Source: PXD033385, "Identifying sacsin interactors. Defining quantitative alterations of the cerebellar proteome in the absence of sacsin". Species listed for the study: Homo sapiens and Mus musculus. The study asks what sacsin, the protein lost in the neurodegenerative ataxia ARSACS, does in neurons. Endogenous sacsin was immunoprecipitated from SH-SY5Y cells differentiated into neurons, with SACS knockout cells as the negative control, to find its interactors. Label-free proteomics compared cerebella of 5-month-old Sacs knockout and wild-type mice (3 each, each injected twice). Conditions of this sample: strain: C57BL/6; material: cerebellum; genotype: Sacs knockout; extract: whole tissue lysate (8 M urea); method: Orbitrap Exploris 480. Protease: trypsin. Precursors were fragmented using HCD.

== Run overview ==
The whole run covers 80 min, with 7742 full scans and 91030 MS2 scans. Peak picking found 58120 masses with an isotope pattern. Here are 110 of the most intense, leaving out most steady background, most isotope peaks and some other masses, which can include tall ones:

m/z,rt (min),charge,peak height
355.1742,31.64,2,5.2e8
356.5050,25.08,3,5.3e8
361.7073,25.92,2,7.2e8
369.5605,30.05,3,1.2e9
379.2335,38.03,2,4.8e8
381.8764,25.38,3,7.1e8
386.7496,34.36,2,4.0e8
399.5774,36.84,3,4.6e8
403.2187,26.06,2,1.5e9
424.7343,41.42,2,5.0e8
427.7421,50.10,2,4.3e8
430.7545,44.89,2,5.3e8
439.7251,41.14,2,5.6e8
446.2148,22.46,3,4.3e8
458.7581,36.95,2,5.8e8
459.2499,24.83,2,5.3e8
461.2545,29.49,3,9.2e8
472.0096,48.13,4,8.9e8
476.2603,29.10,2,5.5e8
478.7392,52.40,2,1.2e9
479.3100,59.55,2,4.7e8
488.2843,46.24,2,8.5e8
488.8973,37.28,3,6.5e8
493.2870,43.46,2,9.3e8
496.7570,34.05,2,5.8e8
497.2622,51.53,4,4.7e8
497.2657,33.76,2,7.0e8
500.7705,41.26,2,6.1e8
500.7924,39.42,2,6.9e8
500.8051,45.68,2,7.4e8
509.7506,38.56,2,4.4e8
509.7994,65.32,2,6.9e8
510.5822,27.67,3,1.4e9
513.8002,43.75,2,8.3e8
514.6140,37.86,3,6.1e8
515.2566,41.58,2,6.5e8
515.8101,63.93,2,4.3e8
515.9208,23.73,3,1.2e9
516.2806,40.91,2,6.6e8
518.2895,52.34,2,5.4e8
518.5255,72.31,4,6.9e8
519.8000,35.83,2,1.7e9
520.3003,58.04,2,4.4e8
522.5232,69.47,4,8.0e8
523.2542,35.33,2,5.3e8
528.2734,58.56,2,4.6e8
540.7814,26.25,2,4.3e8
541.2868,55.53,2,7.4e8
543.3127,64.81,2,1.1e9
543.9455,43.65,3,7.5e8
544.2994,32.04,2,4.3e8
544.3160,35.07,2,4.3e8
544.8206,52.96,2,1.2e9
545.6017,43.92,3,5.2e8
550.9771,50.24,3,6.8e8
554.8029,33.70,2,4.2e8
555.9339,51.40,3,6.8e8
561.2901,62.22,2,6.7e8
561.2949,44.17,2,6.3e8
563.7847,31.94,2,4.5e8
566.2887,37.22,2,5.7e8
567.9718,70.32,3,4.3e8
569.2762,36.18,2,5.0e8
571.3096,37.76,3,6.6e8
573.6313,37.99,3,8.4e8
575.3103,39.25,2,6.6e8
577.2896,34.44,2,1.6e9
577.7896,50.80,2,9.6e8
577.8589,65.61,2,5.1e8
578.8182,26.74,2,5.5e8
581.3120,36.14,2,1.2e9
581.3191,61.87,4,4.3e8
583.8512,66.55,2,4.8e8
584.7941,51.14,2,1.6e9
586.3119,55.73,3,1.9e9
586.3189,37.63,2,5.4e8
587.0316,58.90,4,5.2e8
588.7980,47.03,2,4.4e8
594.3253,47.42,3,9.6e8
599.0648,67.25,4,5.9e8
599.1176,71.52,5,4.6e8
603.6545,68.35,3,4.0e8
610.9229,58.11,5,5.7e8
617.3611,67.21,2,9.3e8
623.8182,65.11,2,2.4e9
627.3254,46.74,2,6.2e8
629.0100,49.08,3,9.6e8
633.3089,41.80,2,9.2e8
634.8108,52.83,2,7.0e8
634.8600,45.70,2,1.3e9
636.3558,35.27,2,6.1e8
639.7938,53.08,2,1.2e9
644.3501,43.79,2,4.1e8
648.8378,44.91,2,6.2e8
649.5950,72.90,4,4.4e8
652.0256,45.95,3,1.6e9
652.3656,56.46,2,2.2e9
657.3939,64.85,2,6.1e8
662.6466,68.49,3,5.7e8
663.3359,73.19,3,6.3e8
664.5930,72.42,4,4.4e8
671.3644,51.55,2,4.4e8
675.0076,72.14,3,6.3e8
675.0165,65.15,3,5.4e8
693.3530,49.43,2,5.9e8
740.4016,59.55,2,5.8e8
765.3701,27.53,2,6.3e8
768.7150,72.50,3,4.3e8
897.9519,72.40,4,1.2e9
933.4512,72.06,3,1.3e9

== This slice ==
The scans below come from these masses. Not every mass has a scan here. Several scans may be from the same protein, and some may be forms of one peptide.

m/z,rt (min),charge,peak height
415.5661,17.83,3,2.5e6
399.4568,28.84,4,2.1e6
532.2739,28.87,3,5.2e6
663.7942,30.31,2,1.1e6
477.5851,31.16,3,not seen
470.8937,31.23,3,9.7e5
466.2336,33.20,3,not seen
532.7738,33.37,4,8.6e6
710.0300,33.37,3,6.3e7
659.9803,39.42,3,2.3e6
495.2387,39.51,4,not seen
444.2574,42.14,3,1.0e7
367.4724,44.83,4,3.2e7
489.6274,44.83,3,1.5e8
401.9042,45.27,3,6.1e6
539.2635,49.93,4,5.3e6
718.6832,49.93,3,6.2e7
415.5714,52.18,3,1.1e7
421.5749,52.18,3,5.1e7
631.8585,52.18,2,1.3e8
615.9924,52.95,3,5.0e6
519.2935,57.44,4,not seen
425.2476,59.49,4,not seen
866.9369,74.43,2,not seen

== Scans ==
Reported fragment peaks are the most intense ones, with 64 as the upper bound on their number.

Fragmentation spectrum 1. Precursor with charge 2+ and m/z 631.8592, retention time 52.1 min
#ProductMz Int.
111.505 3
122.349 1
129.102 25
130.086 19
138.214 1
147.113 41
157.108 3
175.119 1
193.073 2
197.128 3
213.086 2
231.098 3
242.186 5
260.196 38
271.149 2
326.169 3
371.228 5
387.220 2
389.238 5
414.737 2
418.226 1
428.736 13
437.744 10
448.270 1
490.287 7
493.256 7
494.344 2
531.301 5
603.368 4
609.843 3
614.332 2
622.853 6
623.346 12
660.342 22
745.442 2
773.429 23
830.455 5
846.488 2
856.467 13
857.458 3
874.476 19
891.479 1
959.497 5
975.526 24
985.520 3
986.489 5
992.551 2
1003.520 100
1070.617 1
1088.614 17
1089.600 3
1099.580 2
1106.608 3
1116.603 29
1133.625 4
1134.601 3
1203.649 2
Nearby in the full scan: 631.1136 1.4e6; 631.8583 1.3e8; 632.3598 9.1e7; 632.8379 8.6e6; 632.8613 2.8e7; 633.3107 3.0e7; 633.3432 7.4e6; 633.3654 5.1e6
Best candidate: RNFLELTELK, probability 0.99
From: V-type proton ATPase 116 kDa subunit a 1 (Atp6v0a1, Q9Z1G4)
Labelled peaks: 1003.52: b8; 147.11: y1; 260.20: y2; 1116.60: b9; 129.10: y1-H2O; 975.53: y8-NH3; 773.43: b6; 660.34: b5; 130.09: y1-NH3; 874.48: b7; 1088.61: y9-H2O; 428.74: b7-H2O++; 856.47: b7-H2O; 623.35: precursor-NH3++; 437.74: b7++; 493.26: b8-H2O++; 490.29: y4; 622.85: precursor-H2O++; 986.49: b8-NH3; 531.30: b4; 242.19: y2-H2O; 371.23: y3-H2O; 389.24: y3; 603.37: y5; 1106.61: y9; 985.52: b8-H2O; 231.10: internal-TE; 857.46: b7-NH3; 414.74: y7-NH3++; 387.22: b6++; 271.15: b2; 992.55: y8; 213.09: internal-TE-H2O; 1099.58: b9-NH3; 418.23: b3

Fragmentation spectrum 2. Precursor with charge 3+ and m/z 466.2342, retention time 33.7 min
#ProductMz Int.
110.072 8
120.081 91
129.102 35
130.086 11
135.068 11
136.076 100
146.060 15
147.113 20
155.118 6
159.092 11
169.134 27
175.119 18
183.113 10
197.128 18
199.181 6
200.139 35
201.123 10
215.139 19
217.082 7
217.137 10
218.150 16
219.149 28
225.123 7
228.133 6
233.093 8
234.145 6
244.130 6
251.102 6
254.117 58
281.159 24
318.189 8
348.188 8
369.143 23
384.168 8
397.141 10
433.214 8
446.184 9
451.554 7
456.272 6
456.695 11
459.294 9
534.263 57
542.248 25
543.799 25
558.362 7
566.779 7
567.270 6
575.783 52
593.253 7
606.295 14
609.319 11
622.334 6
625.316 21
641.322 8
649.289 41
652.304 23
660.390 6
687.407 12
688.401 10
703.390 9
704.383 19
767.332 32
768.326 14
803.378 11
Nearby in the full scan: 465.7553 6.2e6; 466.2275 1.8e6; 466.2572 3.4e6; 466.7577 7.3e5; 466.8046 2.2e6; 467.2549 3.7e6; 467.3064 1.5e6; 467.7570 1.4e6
Best candidate: FVLRDMATDNSK, probability 0.90
From: Transporter (Slc6a1, A0A991EPK0)
Labelled peaks: 120.08: imm(F); 575.78: y10++; 129.10: y1-H2O; 219.15: a2; 625.32: y11++; 147.11: y1; 130.09: y1-NH3; 446.18: y4-NH3; 348.19: y3; 566.78: y10-H2O++; 567.27: y10-NH3++; 234.15: y2

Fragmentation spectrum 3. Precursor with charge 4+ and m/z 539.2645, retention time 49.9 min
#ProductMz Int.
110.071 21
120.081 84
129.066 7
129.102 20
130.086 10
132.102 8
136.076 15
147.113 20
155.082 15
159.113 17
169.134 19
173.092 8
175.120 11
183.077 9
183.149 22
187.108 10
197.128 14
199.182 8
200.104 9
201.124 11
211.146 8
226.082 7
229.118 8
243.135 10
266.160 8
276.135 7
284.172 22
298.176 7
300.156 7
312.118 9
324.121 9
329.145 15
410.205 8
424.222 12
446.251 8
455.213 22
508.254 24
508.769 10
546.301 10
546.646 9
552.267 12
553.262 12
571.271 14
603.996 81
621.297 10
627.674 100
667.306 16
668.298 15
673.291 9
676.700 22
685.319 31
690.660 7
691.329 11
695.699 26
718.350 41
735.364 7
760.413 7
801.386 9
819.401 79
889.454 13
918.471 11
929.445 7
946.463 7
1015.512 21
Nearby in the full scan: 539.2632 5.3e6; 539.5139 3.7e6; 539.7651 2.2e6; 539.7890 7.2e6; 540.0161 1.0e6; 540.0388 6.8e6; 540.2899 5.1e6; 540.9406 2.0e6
Best candidate: QAEIENPLEDPVTGDYVHK, probability 0.99
From: V-type proton ATPase 116 kDa subunit a 1 (Atp6v0a1, Q9Z1G4)
Labelled peaks: 819.40: y7; 718.35: y6; 685.32: b6; 508.25: y9++; 284.17: y2; 455.21: internal-PLED; 1015.51: y9; 110.07: imm(H); 147.11: y1; 129.10: y1-H2O; 667.31: b6-H2O; 136.08: imm(Y); 668.30: b6-NH3; 329.15: b3; 571.27: b5; 552.27: internal-PLEDP; 553.26: b5-H2O; 424.22: b4-H2O; 918.47: y8; 546.30: y4; 130.09: y1-NH3; 621.30: y11-H2O++; 200.10: b2; 801.39: y7-H2O; 312.12: b3-NH3; 183.08: b2-NH3; 266.16: y2-H2O; 410.21: y7++; 735.36: y13++; 298.18: internal-PVT

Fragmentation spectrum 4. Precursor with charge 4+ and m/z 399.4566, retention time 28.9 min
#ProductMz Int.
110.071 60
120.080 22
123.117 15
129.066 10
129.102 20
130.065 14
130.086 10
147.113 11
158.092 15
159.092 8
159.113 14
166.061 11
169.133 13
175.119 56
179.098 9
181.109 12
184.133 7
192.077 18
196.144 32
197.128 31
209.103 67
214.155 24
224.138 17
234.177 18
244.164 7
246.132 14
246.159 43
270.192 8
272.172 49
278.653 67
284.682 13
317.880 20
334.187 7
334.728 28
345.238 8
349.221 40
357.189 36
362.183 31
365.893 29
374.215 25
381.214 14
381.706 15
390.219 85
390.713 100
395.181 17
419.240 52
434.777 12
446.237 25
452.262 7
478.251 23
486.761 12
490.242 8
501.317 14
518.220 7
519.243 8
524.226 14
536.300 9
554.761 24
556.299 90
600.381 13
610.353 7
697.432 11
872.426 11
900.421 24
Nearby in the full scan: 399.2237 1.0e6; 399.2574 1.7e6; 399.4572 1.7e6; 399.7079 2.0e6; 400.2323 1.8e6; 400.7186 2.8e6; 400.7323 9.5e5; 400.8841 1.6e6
Best candidate: AHWEVERAELQAR, probability 0.99
From: Striatin-3 (Strn3, Q9ERG2)
Labelled peaks: 209.10: b2; 110.07: imm(H); 175.12: y1; 246.16: y2; 357.19: y3-NH3; 374.22: y3; 554.76: b9++; 478.25: y8-NH3++; 395.18: b3; 158.09: y1-NH3; 524.23: b4; 181.11: a2; 486.76: y8++; 536.30: y9++; 179.10: y3-NH3++; 159.09: imm(W); 490.24: b8++

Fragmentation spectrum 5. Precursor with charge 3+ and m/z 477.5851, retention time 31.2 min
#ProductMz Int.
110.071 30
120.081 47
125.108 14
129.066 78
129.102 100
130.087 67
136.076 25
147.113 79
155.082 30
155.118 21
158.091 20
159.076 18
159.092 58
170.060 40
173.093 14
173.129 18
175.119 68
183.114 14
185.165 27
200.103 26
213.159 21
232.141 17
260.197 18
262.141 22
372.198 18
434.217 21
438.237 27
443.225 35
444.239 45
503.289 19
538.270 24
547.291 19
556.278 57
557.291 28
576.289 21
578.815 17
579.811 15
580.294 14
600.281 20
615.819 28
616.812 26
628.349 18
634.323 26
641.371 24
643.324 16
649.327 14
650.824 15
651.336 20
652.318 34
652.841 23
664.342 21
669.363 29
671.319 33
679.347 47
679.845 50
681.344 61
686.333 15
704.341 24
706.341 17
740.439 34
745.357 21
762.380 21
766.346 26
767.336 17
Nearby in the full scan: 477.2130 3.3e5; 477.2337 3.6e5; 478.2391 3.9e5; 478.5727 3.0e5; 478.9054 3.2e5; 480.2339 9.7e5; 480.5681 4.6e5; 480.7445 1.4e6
Best candidate: SRAGPSLQMQDLK, probability 0.99
From: Pre-mRNA cleavage complex 2 protein Pcf11 (Pcf11, G3X9Z4)
Labelled peaks: 129.10: y1-H2O; 147.11: y1; 130.09: y1-NH3; 556.28: b6; 669.36: b7; 438.24: y7++; 634.32: y5; 538.27: b6-H2O; 641.37: a7; 762.38: y6; 745.36: y6-NH3; 158.09: b3++; 260.20: y2; 372.20: b4

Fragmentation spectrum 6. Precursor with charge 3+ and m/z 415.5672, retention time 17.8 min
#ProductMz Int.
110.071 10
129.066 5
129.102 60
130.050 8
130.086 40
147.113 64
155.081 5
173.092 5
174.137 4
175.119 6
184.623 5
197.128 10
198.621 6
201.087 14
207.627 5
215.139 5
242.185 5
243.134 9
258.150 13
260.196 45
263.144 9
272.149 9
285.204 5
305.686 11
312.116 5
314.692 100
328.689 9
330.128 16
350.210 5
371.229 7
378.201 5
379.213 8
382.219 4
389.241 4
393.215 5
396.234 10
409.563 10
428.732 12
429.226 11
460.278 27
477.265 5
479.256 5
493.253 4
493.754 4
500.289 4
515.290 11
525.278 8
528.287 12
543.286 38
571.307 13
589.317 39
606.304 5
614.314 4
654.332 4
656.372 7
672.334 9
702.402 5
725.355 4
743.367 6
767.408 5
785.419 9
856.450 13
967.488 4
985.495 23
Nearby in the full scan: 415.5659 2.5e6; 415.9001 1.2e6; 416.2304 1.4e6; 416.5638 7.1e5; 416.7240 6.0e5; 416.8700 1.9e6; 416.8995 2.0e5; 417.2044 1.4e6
Best candidate: RKEEIEAEIK, probability 0.90
Labelled peaks: 147.11: y1; 129.10: y1-H2O; 260.20: y2; 130.09: y1-NH3; 589.32: y5; 543.29: b4; 460.28: y4; 985.50: b8; 330.13: internal-EAE; 201.09: internal-EA; 571.31: y5-H2O; 856.45: b7; 428.73: b7++; 515.29: a4; 396.23: b3-H2O; 409.56: precursor-H2O+++; 785.42: b6; 272.15: b4++; 263.14: b4-H2O++; 243.13: internal-EI; 328.69: b5++; 525.28: b4-H2O; 371.23: y3-H2O; 656.37: b5; 198.62: b3-H2O++; 702.40: y6; 767.41: b6-H2O; 285.20: b2; 393.22: b6++; 242.19: y2-H2O; 207.63: b3++; 173.09: internal-EA-CO; 215.14: internal-EI-CO; 389.24: y3; 493.75: b8++ M+1; 967.49: b8-H2O; 493.25: b8++

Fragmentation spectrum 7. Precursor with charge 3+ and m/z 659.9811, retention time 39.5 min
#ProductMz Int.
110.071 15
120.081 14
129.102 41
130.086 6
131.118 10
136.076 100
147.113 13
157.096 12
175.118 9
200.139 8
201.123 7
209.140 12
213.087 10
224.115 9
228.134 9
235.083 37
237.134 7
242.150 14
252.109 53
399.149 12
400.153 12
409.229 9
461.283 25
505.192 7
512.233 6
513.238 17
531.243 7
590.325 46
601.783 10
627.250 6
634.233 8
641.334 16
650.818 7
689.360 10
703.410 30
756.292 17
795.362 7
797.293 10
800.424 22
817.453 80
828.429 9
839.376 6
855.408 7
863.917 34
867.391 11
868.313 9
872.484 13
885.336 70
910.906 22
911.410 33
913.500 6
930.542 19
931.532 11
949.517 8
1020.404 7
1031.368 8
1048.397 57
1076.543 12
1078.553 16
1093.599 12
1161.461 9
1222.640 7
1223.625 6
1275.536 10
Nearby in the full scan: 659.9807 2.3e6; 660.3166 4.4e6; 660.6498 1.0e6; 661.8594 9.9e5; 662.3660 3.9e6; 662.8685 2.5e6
Best candidate: NHPDYEEYINLEGTRK, probability 0.99
From: Rho GTPase-activating protein 5 (Arhgap5, P97393)
Labelled peaks: 136.08: imm(Y); 817.45: y7; 885.34: b7; 1048.40: b8; 252.11: b2; 590.33: y5; 129.10: y1-H2O; 235.08: b2-NH3; 863.92: y14++; 703.41: y6; 461.28: y4; 800.42: y7-NH3; 930.54: y8; 756.29: b6; 110.07: imm(H); 147.11: y1; 1093.60: y9; 1275.54: b10; 213.09: internal-PD; 797.29: internal-PDYEEY; 224.12: a2; 868.31: b7-NH3; 228.13: internal-IN; 409.23: y7++; 200.14: internal-IN-CO; 1031.37: b8-NH3; 634.23: internal-PDYEE; 1222.64: y10; 1020.40: a8; 505.19: internal-PDYE; 855.41: y14-NH3++; 130.09: y1-NH3; 627.25: b5

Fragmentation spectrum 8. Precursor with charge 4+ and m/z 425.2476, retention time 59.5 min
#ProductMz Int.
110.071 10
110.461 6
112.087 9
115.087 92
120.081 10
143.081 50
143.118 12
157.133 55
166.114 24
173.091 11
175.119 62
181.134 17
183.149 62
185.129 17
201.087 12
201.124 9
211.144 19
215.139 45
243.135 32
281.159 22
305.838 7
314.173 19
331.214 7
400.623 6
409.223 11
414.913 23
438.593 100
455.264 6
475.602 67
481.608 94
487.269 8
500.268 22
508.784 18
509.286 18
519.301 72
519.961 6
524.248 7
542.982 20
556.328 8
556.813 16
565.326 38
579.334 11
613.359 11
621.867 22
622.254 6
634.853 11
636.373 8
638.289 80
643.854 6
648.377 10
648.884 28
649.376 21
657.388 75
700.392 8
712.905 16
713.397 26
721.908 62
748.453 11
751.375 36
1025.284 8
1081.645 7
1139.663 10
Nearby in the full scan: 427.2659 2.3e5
Best candidate: AALEALLGRLETERR, probability 0.99
From: Synemin (Synm, Q70IV5)
Labelled peaks: 438.59: y11+++; 481.61: y12+++; 115.09: a2; 657.39: y11++; 519.30: y13+++; 721.91: y12++; 175.12: y1; 157.13: internal-AL-CO; 143.08: b2; 215.14: internal-LE-CO; 565.33: y9++; 243.14: internal-LE; 713.40: y12-NH3++; 166.11: y2++; 414.91: y10+++; 621.87: y10++; 281.16: y4++; 500.27: y8-NH3++; 542.98: y14+++; 314.17: internal-ALE; 509.29: y8++ M+1; 508.78: y8++; 185.13: internal-AL; 556.81: y9-NH3++; 712.91: y12-H2O++; 201.09: internal-EA; 173.09: internal-EA-CO; 613.36: y10-NH3++; 648.38: y11-H2O++; 112.09: imm(R-NH3)

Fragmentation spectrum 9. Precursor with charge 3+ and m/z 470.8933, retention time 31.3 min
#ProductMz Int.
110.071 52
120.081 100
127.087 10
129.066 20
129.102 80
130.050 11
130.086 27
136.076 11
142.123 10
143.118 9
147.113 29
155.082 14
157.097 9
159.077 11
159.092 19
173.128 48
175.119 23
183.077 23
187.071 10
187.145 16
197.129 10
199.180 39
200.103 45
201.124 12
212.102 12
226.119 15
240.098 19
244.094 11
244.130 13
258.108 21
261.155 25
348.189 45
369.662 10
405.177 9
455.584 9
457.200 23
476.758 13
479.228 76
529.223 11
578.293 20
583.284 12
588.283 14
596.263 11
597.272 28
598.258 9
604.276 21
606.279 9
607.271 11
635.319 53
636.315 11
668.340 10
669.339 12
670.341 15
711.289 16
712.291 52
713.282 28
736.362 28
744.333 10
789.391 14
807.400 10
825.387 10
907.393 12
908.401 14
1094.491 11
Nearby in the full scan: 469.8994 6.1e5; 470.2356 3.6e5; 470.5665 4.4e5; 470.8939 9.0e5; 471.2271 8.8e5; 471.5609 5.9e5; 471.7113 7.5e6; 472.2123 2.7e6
Best candidate: AQQEFATGVMSNK, probability 0.99
From: Secretory carrier-associated membrane protein 1 (Scamp1, Q8K021)
Labelled peaks: 120.08: imm(F); 129.10: y1-H2O; 479.23: y4; 635.32: y6; 348.19: y3; 200.10: b2; 147.11: y1; 736.36: y7; 130.09: y1-NH3; 261.16: y2; 183.08: b2-NH3; 457.20: b4; 258.11: internal-QE; 604.28: b5; 578.29: y5; 240.10: internal-QE-H2O; 789.39: y8-H2O; 244.13: y2-NH3; 159.08: internal-TG; 807.40: y8; 606.28: y11++; 157.10: internal-GV; 405.18: internal-QEF

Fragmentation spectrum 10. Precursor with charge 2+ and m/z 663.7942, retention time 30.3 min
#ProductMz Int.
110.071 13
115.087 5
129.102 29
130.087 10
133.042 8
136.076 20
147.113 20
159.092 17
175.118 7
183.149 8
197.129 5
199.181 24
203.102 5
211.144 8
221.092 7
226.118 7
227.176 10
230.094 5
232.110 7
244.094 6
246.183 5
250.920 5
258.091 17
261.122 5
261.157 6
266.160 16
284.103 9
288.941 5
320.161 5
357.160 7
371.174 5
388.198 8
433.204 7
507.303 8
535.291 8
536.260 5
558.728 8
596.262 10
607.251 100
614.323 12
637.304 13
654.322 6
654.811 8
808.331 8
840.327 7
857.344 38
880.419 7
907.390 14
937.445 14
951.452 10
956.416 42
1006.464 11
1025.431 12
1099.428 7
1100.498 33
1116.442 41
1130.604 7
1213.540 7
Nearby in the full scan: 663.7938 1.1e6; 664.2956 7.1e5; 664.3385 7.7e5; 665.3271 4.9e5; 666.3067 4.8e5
Best candidate: LPC[Carbamidomethyl]VC[Carbamidomethyl]TYNGDK, probability 0.99
From: Striatin-3 (Strn3, Q9ERG2)
Labelled peaks: 607.25: y10++; 956.42: y8; 1116.44: y9; 857.34: y7; 129.10: y1-H2O; 136.08: imm(Y); 147.11: y1; 258.09: internal-PC[Carbamidomethyl]; 130.09: y1-NH3; 596.26: y5; 183.15: a2; 133.04: imm(C(cam)); 211.14: b2; 558.73: y9++; 433.20: y4; 840.33: y7-NH3; 357.16: internal-PC[Carbamidomethyl]V; 1099.43: y9-NH3; 230.09: internal-PC[Carbamidomethyl]-CO; 371.17: b3

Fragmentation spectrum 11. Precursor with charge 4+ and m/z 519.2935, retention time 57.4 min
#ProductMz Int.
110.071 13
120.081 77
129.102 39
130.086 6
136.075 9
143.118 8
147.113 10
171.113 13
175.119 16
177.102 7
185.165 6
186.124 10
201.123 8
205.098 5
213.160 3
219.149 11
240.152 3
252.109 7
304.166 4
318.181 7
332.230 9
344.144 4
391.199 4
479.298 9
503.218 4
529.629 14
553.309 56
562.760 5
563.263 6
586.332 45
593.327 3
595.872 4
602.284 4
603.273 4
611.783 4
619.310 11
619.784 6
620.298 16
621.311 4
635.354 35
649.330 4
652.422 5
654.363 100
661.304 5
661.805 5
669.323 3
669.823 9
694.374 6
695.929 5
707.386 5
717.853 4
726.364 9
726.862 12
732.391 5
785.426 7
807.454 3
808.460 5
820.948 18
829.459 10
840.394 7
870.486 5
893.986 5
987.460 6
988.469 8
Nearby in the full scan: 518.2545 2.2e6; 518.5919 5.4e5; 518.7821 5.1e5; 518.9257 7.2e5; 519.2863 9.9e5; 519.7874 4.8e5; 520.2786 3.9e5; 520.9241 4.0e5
Best candidate: LGFVAGVINRERIPTFER, probability 0.90
From: V-type proton ATPase 116 kDa subunit a 1 (Atp6v0a1, Q9Z1G4)
Labelled peaks: 654.36: y17+++; 120.08: imm(F); 553.31: y14+++; 586.33: y15+++; 635.35: y16+++; 820.95: y14-NH3++; 175.12: y1; 529.63: y13+++; 171.11: b2; 829.46: y14++; 143.12: a2; 177.10: internal-GF-CO; 785.43: y13-NH3++; 318.18: b3; 185.17: internal-VI-CO; 205.10: internal-GF; 870.49: y15-NH3++; 707.39: y11-NH3++; 304.17: internal-GFV; 649.33: y5; 593.33: y9-H2O++; 213.16: internal-VI

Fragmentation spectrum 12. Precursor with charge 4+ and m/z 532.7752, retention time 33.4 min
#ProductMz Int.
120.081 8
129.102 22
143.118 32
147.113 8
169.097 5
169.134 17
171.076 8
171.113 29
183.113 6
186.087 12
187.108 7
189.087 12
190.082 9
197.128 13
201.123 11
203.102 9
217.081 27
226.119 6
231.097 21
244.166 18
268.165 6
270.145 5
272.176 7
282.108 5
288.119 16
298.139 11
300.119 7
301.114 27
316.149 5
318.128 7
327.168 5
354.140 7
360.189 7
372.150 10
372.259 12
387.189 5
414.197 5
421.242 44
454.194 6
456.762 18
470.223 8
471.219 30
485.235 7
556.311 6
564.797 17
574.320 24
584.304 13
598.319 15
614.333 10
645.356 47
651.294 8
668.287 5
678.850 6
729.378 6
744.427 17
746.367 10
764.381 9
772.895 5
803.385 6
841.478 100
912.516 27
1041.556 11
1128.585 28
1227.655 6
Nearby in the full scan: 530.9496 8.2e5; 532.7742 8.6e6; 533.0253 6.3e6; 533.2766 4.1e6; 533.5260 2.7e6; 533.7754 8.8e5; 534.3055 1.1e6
Best candidate: VADGQISTEVSEAPVASDKPK, probability 0.99
From: Transporter (Slc6a1, A0A991EPK0)
Labelled peaks: 841.48: y8; 645.36: y6; 421.24: y8++; 143.12: a2; 471.22: b5; 171.11: b2; 1128.59: y11; 912.52: y9; 301.11: internal-DGQ; 217.08: internal-SE; 574.32: y5; 129.10: y1-H2O; 231.10: internal-TE; 456.76: y9++; 244.17: y2; 169.13: internal-PV-CO; 744.43: y7; 564.80: y11++; 288.12: internal-SEA; 598.32: internal-PVASDK; 584.30: b6; 197.13: internal-PV; 186.09: internal-GQ; 372.26: y3; 189.09: internal-ST; 201.12: internal-IS; 298.14: internal-EAP; 1041.56: y10; 372.15: internal-ADGQ; 614.33: y12++; 203.10: internal-TE-CO; 764.38: y15-NH3++; 470.22: internal-PVASD; 147.11: y1; 171.08: internal-ST-H2O; 187.11: internal-VS; 300.12: internal-STE-H2O; 318.13: internal-STE; 268.17: internal-APV; 729.38: y14++; 454.19: b5-NH3; 1227.66: y12; 183.11: internal-IS-H2O; 556.31: y5-H2O; 678.85: y13++; 414.20: internal-DGQI; 387.19: internal-VSEA; 169.10: internal-AP; 772.90: y15++; 316.15: internal-EVS

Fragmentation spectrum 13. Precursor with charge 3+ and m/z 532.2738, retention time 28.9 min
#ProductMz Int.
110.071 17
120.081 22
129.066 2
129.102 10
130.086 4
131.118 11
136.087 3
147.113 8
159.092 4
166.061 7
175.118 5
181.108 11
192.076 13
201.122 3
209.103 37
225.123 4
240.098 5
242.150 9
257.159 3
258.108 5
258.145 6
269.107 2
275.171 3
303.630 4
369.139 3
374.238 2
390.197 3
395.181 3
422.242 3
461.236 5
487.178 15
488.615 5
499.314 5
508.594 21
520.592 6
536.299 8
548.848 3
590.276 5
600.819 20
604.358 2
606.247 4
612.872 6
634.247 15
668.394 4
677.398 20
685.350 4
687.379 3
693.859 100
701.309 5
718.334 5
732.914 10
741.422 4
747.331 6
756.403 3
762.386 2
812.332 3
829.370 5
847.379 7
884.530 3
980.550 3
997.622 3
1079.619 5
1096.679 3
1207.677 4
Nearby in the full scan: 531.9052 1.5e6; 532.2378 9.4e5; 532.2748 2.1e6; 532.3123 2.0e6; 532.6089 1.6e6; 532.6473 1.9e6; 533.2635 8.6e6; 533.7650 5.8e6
The same neutral mass as scan 4, in a different charge state and at about the same time. Recurring here: that scan's b2, b3, y1 and y9++.
Best candidate: AHWEVERAELQAR, probability 0.99
From: Striatin-3 (Strn3, Q9ERG2)
Labelled peaks: 693.86: y11++; 209.10: b2; 508.59: y12+++; 600.82: y10++; 110.07: imm(H); 181.11: a2; 242.15: internal-LQ; 536.30: y9++; 175.12: y1; 159.09: imm(W); 685.35: y11-NH3++; 422.24: y7++; 395.18: b3; 687.38: y6; 762.39: y12++
Looks chimeric with: HMM[Oxidation]AFIEQEANEK, charge 3, m/z 531.91; its peaks: 147.11: y1; 269.11: b2; 390.20: y3; 461.24: y4; 487.18: b4; 590.28: y5; 634.25: b5; 718.33: y6; 747.33: b6; 847.38: y7

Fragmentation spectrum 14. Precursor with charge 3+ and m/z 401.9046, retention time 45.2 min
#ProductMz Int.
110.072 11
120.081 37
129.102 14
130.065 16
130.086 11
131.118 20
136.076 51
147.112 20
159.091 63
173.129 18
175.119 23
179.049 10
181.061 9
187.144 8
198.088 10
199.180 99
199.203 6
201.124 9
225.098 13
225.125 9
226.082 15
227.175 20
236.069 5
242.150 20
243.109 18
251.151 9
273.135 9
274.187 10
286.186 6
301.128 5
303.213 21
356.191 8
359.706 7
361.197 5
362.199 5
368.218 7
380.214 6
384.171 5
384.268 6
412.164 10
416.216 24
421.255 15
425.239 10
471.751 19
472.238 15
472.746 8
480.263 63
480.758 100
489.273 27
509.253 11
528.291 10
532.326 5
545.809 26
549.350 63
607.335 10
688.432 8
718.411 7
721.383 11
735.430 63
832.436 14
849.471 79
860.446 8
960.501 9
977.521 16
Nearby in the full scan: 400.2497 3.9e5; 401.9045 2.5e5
Best candidate: LIQNWFVRK, probability 0.99
From: Threonine synthase-like 1 (Thnsl1, Q8BH55)
Labelled peaks: 480.76: y7-NH3++; 199.18: a2; 849.47: y6; 549.35: y4; 735.43: y5; 159.09: imm(W); 120.08: imm(F); 489.27: y7++; 545.81: y8++; 303.21: y2; 242.15: internal-IQ; 147.11: y1; 227.18: b2; 243.11: internal-QN; 977.52: y7; 129.10: y1-H2O; 130.09: y1-NH3; 425.24: y6++; 960.50: y7-NH3; 273.14: internal-NW-CO; 356.19: internal-IQN; 368.22: y5++; 359.71: y5-NH3++; 384.27: y3-H2O; 286.19: y2-NH3; 532.33: y4-NH3; 301.13: internal-NW

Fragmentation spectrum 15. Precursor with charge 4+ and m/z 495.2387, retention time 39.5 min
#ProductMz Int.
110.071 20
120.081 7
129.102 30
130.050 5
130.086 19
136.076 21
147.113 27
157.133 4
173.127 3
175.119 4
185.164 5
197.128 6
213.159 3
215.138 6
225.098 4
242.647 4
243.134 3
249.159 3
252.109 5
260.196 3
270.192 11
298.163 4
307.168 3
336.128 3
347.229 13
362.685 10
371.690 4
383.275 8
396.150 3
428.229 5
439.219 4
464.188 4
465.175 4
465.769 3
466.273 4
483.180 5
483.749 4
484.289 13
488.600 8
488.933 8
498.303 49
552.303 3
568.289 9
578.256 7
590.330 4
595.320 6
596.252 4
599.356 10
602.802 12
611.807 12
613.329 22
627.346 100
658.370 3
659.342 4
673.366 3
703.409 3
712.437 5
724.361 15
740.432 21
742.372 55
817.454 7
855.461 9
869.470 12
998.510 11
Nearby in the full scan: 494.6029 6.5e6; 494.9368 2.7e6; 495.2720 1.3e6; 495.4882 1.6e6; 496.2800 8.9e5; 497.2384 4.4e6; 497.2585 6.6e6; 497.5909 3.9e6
The same neutral mass as scan 7, in a different charge state and at about the same time. Shared peaks include that scan's b2, y1, y5, y6 and y7.
Best candidate: NHPDYEEYINLEGTRK, probability 0.90
From: Rho GTPase-activating protein 5 (Arhgap5, P97393)
Labelled peaks: 129.10: y1-H2O; 147.11: y1; 136.08: imm(Y); 110.07: imm(H); 130.09: y1-NH3; 817.45: y7; 252.11: b2; 464.19: b4; 590.33: y5; 466.27: y8++ M+1; 465.77: y8++; 703.41: y6

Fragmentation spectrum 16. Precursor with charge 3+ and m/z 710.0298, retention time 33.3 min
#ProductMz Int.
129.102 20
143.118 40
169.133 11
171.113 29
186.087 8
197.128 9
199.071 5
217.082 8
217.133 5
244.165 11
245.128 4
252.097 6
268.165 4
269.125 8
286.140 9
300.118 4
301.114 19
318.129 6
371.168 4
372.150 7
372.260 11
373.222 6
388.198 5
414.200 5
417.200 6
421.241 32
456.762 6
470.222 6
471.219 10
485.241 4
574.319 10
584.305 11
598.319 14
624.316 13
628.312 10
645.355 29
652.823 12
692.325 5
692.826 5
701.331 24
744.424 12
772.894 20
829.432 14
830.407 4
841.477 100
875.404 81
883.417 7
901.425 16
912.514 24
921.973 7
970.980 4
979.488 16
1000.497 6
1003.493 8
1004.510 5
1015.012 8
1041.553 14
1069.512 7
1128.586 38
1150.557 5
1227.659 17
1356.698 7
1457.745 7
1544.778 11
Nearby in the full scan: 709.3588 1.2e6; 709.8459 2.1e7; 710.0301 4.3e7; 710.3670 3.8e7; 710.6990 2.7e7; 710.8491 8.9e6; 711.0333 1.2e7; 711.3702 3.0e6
The same neutral mass as scan 12, in a different charge state and at about the same time. The peaks in common include scan 12's y8, y8++, y9, y9++, y10, y11, y12 and y15++.
Best candidate: VADGQISTEVSEAPVASDKPK, probability 0.99
From: Transporter (Slc6a1, A0A991EPK0)
Labelled peaks: 841.48: y8; 143.12: a2; 1128.59: y11; 421.24: y8++; 645.36: y6; 171.11: b2; 912.51: y9; 129.10: y1-H2O; 772.89: y15++; 301.11: internal-DGQ; 1227.66: y12; 901.43: b9; 979.49: y19++; 829.43: y16++; 1041.55: y10; 598.32: internal-PVASDK; 744.42: y7; 584.31: b6; 169.13: internal-PV-CO; 244.17: y2; 1544.78: y15; 372.26: y3; 574.32: y5; 471.22: b5; 286.14: b3; 197.13: internal-PV; 1015.01: y20++; 217.08: internal-SE; 186.09: internal-GQ; 1069.51: b11-H2O; 1356.70: y13; 921.97: y18++; 372.15: internal-ADGQ; 1457.75: y14; 883.42: b9-H2O; 417.20: internal-STEV; 470.22: internal-PVASD; 1000.50: b10; 456.76: y9++; 318.13: internal-STE; 199.07: internal-SE-H2O; 414.20: internal-DGQI; 268.17: internal-APV; 300.12: internal-STE-H2O; 970.98: y19-NH3++

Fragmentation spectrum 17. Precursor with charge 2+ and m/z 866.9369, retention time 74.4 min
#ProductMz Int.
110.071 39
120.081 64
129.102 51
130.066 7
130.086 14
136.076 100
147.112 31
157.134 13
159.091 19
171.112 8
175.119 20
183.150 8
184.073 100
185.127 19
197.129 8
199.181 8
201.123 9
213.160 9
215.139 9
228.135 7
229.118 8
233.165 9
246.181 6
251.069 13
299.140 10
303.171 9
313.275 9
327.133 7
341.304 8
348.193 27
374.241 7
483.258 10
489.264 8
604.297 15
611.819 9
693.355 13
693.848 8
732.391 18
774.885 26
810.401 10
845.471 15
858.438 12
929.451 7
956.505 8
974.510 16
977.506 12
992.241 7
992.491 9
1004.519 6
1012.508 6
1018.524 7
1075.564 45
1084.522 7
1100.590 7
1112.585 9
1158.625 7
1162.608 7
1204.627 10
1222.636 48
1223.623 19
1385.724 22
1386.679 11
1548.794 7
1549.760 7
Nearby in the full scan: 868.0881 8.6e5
Best candidate: LAYYFTELKDDQVK, probability 0.90
From: Isoform HK1 of Hexokinase-1 (Hk1, P17710-3) (or a close relative)
Labelled peaks: 136.08: imm(Y); 120.08: imm(F); 129.10: y1-H2O; 1222.64: y10; 1075.56: y9; 147.11: y1; 348.19: b3; 774.89: y12++; 185.13: b2; 732.39: y6; 974.51: y8; 845.47: y7; 604.30: y5; 130.09: y1-NH3; 157.13: a2; 693.36: y11++; 858.44: precursor-NH3++; 810.40: y13++; 1204.63: y10-H2O; 299.14: internal-YY-CO; 611.82: y10++; 1112.59: b9-NH3; 956.51: y8-H2O; 489.26: y4; 327.13: internal-YY; 374.24: y3; 228.14: internal-QV; 246.18: y2

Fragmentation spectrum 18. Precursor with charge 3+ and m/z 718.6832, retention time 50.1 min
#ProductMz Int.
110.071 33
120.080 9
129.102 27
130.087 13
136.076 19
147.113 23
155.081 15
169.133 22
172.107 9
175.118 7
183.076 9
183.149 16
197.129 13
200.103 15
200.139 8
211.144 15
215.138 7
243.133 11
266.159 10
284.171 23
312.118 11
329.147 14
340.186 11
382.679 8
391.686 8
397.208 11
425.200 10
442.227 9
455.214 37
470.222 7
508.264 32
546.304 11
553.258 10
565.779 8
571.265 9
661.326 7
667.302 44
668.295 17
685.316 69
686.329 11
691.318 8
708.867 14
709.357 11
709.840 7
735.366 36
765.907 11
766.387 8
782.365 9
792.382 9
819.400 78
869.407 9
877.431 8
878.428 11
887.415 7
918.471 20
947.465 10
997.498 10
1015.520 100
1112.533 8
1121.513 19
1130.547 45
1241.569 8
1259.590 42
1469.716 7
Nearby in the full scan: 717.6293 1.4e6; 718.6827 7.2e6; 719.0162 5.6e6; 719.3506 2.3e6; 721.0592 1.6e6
Same neutral mass as scan 3, in a different charge state and at about the same time. Recurring here: scan 3's y1, y2, y4, y7, y8, y9, y9++ and y13++.
Best candidate: QAEIENPLEDPVTGDYVHK, probability 0.99
From: V-type proton ATPase 116 kDa subunit a 1 (Atp6v0a1, Q9Z1G4)
Labelled peaks: 1015.52: y9; 819.40: y7; 685.32: b6; 1130.55: y10; 667.30: b6-H2O; 1259.59: y11; 455.21: internal-PLED; 735.37: y13++; 110.07: imm(H); 508.26: y9++; 129.10: y1-H2O; 284.17: y2; 147.11: y1; 169.13: internal-PV-CO; 918.47: y8; 1121.51: b10-H2O; 136.08: imm(Y); 668.30: b6-NH3; 183.15: internal-PL-CO; 200.10: b2; 211.14: internal-PL; 329.15: b3; 197.13: internal-PV; 130.09: y1-NH3; 546.30: y4; 340.19: internal-PLE; 878.43: b8-NH3; 312.12: b3-NH3; 243.13: internal-EI; 425.20: b4-NH3; 997.50: y9-H2O; 553.26: b5-H2O; 266.16: y2-H2O; 792.38: y14++; 172.11: a2; 782.37: b7; 442.23: b4; 183.08: b2-NH3; 571.27: b5; 1241.57: y11-H2O; 877.43: b8-H2O; 565.78: y10++; 1112.53: y10-H2O; 470.22: internal-PVTGD; 1469.72: y13; 215.14: internal-EI-CO; 661.33: y5

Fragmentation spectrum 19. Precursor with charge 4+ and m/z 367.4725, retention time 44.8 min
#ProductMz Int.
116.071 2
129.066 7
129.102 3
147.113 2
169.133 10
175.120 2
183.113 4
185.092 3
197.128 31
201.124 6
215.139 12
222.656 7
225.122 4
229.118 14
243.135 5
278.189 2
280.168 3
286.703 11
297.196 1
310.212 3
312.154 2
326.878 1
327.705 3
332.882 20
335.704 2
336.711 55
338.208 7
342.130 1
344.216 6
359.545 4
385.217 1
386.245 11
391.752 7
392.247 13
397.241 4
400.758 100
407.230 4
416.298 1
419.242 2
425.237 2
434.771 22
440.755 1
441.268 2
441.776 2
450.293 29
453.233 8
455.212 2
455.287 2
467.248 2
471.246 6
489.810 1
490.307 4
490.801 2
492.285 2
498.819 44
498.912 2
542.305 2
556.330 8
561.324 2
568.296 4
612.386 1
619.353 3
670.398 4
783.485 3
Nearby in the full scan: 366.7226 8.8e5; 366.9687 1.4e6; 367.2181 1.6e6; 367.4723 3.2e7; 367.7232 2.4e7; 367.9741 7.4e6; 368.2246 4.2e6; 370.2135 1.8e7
Best candidate: EIIDPVLDRIRK, probability 0.99
From: Tubulin alpha-4A chain (Tuba4a, P68368)
Labelled peaks: 400.76: y6++; 498.82: y8++; 197.13: internal-PV; 450.29: y7++; 332.88: y8+++; 229.12: internal-ID; 392.25: y6-NH3++; 215.14: a2; 286.70: y4++; 169.13: internal-PV-CO; 453.23: b4-H2O; 556.33: y9++; 338.21: b3-H2O; 391.75: y6-H2O++; 344.22: y5++; 201.12: internal-ID-CO; 471.25: b4; 243.14: b2; 670.40: y5-NH3; 568.30: b5; 490.31: y8-NH3++; 225.12: b2-H2O; 783.49: y6-NH3; 129.10: y1-H2O; 310.21: internal-PVL; 441.78: y7-NH3++; 425.24: internal-IDPV; 147.11: y1; 312.15: internal-DPV; 278.19: y4-NH3++; 335.70: y5-NH3++; 489.81: y8-H2O++; 385.22: internal-LDR; 416.30: y3

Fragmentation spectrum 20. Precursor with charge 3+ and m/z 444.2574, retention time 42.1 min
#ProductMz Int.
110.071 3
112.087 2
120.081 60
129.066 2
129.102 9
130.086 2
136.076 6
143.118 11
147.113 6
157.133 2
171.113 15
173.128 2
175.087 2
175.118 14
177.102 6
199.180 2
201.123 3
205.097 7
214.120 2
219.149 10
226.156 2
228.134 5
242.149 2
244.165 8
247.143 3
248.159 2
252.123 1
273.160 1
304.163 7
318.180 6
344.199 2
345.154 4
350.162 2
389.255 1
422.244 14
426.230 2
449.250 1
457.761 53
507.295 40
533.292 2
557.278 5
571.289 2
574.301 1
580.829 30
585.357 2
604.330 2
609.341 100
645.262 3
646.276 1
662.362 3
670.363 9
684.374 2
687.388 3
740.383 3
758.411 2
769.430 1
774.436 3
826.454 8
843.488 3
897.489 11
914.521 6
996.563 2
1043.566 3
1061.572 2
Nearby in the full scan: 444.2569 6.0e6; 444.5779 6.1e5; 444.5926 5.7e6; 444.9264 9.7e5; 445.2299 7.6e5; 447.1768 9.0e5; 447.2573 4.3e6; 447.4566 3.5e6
Against scan 11, this peptide measures about 743.39 Da lighter. The peaks in common include scan 11's b2, b3 and y1. Shifted by that mass, divided by the ion's charge: that scan's y14++ to 457.76 (y8++ here).
Best candidate: LGFVAGVINRER, probability 0.99
From: V-type proton ATPase 116 kDa subunit a 1 (Atp6v0a1, Q9Z1G4)
Labelled peaks: 609.34: y11++; 120.08: imm(F); 457.76: y8++; 507.30: y9++; 580.83: y10++; 171.11: b2; 175.12: y1; 422.24: y7++; 143.12: a2; 897.49: y8-NH3; 219.15: internal-FV-CO; 670.36: y5-NH3; 826.45: y7-NH3; 205.10: internal-GF; 304.16: y2; 914.52: y8; 318.18: b3; 177.10: internal-GF-CO; 557.28: y4-NH3; 228.13: internal-IN; 843.49: y7; 687.39: y5; 247.14: internal-FV; 112.09: imm(R-NH3); 129.07: internal-AG; 996.56: y9-NH3; 344.20: y5++; 769.43: y6-NH3; 449.25: y8-NH3++; 574.30: y4

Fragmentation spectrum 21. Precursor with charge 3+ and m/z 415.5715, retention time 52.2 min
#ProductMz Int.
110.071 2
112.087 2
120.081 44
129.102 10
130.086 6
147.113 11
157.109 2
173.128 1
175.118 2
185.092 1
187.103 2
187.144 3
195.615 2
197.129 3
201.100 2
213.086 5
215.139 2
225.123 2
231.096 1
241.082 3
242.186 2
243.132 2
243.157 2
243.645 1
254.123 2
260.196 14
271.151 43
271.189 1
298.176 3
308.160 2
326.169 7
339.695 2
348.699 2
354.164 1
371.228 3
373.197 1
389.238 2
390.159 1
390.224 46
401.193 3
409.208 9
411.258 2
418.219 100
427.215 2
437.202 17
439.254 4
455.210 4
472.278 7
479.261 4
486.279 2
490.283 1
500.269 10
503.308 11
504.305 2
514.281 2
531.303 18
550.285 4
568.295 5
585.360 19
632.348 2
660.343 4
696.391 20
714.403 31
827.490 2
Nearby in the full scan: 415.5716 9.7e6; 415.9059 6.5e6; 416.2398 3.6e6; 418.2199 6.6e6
Best candidate: no peptide assigned

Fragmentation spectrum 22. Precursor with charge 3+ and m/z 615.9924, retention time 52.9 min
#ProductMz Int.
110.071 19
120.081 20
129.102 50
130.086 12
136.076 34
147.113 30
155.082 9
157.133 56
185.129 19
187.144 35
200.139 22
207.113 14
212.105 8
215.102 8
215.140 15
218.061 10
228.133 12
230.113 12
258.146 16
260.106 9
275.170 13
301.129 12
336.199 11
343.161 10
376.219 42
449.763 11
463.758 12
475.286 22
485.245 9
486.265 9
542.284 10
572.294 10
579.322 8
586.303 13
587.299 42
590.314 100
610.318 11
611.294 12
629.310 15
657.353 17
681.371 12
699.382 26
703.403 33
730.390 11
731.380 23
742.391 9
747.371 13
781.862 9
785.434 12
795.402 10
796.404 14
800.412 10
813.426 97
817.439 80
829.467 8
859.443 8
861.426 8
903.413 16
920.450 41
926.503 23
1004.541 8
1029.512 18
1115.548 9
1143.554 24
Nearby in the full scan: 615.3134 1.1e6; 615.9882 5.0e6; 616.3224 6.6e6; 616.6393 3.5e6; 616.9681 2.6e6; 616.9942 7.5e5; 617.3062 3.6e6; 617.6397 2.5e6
Best candidate: AIYHTLNLCNIDVTQK, probability 0.90
From: V-type proton ATPase 116 kDa subunit a 1 (Atp6v0a1, Q9Z1G4)
Labelled peaks: 590.31: y5; 813.43: b7; 817.44: y7; 157.13: a2; 129.10: y1-H2O; 376.22: y3; 920.45: y8; 187.14: internal-TL-CO; 136.08: imm(Y); 703.40: y6; 147.11: y1; 699.38: b6; 1143.55: b10; 926.50: b8; 475.29: y4; 200.14: internal-LN-CO; 110.07: imm(H); 185.13: b2; 1029.51: b9; 258.15: y2-NH3; 903.41: y8-NH3; 215.14: internal-TL; 796.40: b7-NH3; 275.17: y2; 586.30: b5; 301.13: internal-YH; 130.09: y1-NH3; 463.76: b8++; 228.13: internal-LN; 681.37: y12++; 230.11: internal-TQ; 785.43: a7; 610.32: precursor-NH3+++; 343.16: internal-NID; 218.06: internal-CN; 572.29: b10++; 800.41: y7-NH3; 795.40: b7-H2O; 485.25: b4; 215.10: internal-DV; 212.11: internal-TQ-H2O

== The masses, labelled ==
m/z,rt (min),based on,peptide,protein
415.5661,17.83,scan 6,RKEEIEAEIK,-
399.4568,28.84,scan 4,AHWEVERAELQAR,Strn3
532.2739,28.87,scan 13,AHWEVERAELQAR,Strn3
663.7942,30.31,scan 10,LPC[Carbamidomethyl]VC[Carbamidomethyl]TYNGDK,Strn3
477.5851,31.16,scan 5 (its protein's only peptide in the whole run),SRAGPSLQMQDLK,Pcf11 (rests on one peptide)
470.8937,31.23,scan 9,AQQEFATGVMSNK,Scamp1
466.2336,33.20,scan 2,FVLRDMATDNSK,Slc6a1
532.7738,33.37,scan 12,VADGQISTEVSEAPVASDKPK,Slc6a1
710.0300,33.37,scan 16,VADGQISTEVSEAPVASDKPK,Slc6a1
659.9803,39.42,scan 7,NHPDYEEYINLEGTRK,Arhgap5
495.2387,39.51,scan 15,NHPDYEEYINLEGTRK,Arhgap5
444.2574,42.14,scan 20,LGFVAGVINRER,Atp6v0a1
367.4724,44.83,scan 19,EIIDPVLDRIRK,Tuba4a
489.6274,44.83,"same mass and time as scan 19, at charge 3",EIIDPVLDRIRK,Tuba4a
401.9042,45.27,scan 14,LIQNWFVRK,Thnsl1
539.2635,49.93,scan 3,QAEIENPLEDPVTGDYVHK,Atp6v0a1
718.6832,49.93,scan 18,QAEIENPLEDPVTGDYVHK,Atp6v0a1
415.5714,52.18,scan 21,unknown,-
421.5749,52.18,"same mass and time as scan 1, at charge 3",RNFLELTELK,Atp6v0a1
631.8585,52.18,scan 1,RNFLELTELK,Atp6v0a1
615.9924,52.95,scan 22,AIYHTLNLCNIDVTQK,Atp6v0a1
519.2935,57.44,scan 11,LGFVAGVINRERIPTFER,Atp6v0a1
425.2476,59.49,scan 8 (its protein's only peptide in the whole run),AALEALLGRLETERR,Synm (rests on one peptide)
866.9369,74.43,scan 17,LAYYFTELKDDQVK,Hk1 (or a close relative)

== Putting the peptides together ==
- Scans 1, 3, 11, 18, 20 and 22: 5 peptides of V-type proton ATPase 116 kDa subunit a 1 (Atp6v0a1, Q9Z1G4). These scans cover residues 120-129, 175-192, 206-224 and 309-324 of its 839 residues.
- Scans 2, 12 and 16: 2 peptides of Transporter (Slc6a1, A0A991EPK0). These scans cover residues 22-54 of its 625 residues.
- Scans 4, 10 and 13: 2 peptides of Striatin-3 (Strn3, Q9ERG2). These scans cover residues 84-96 and 618-628 of its 796 residues.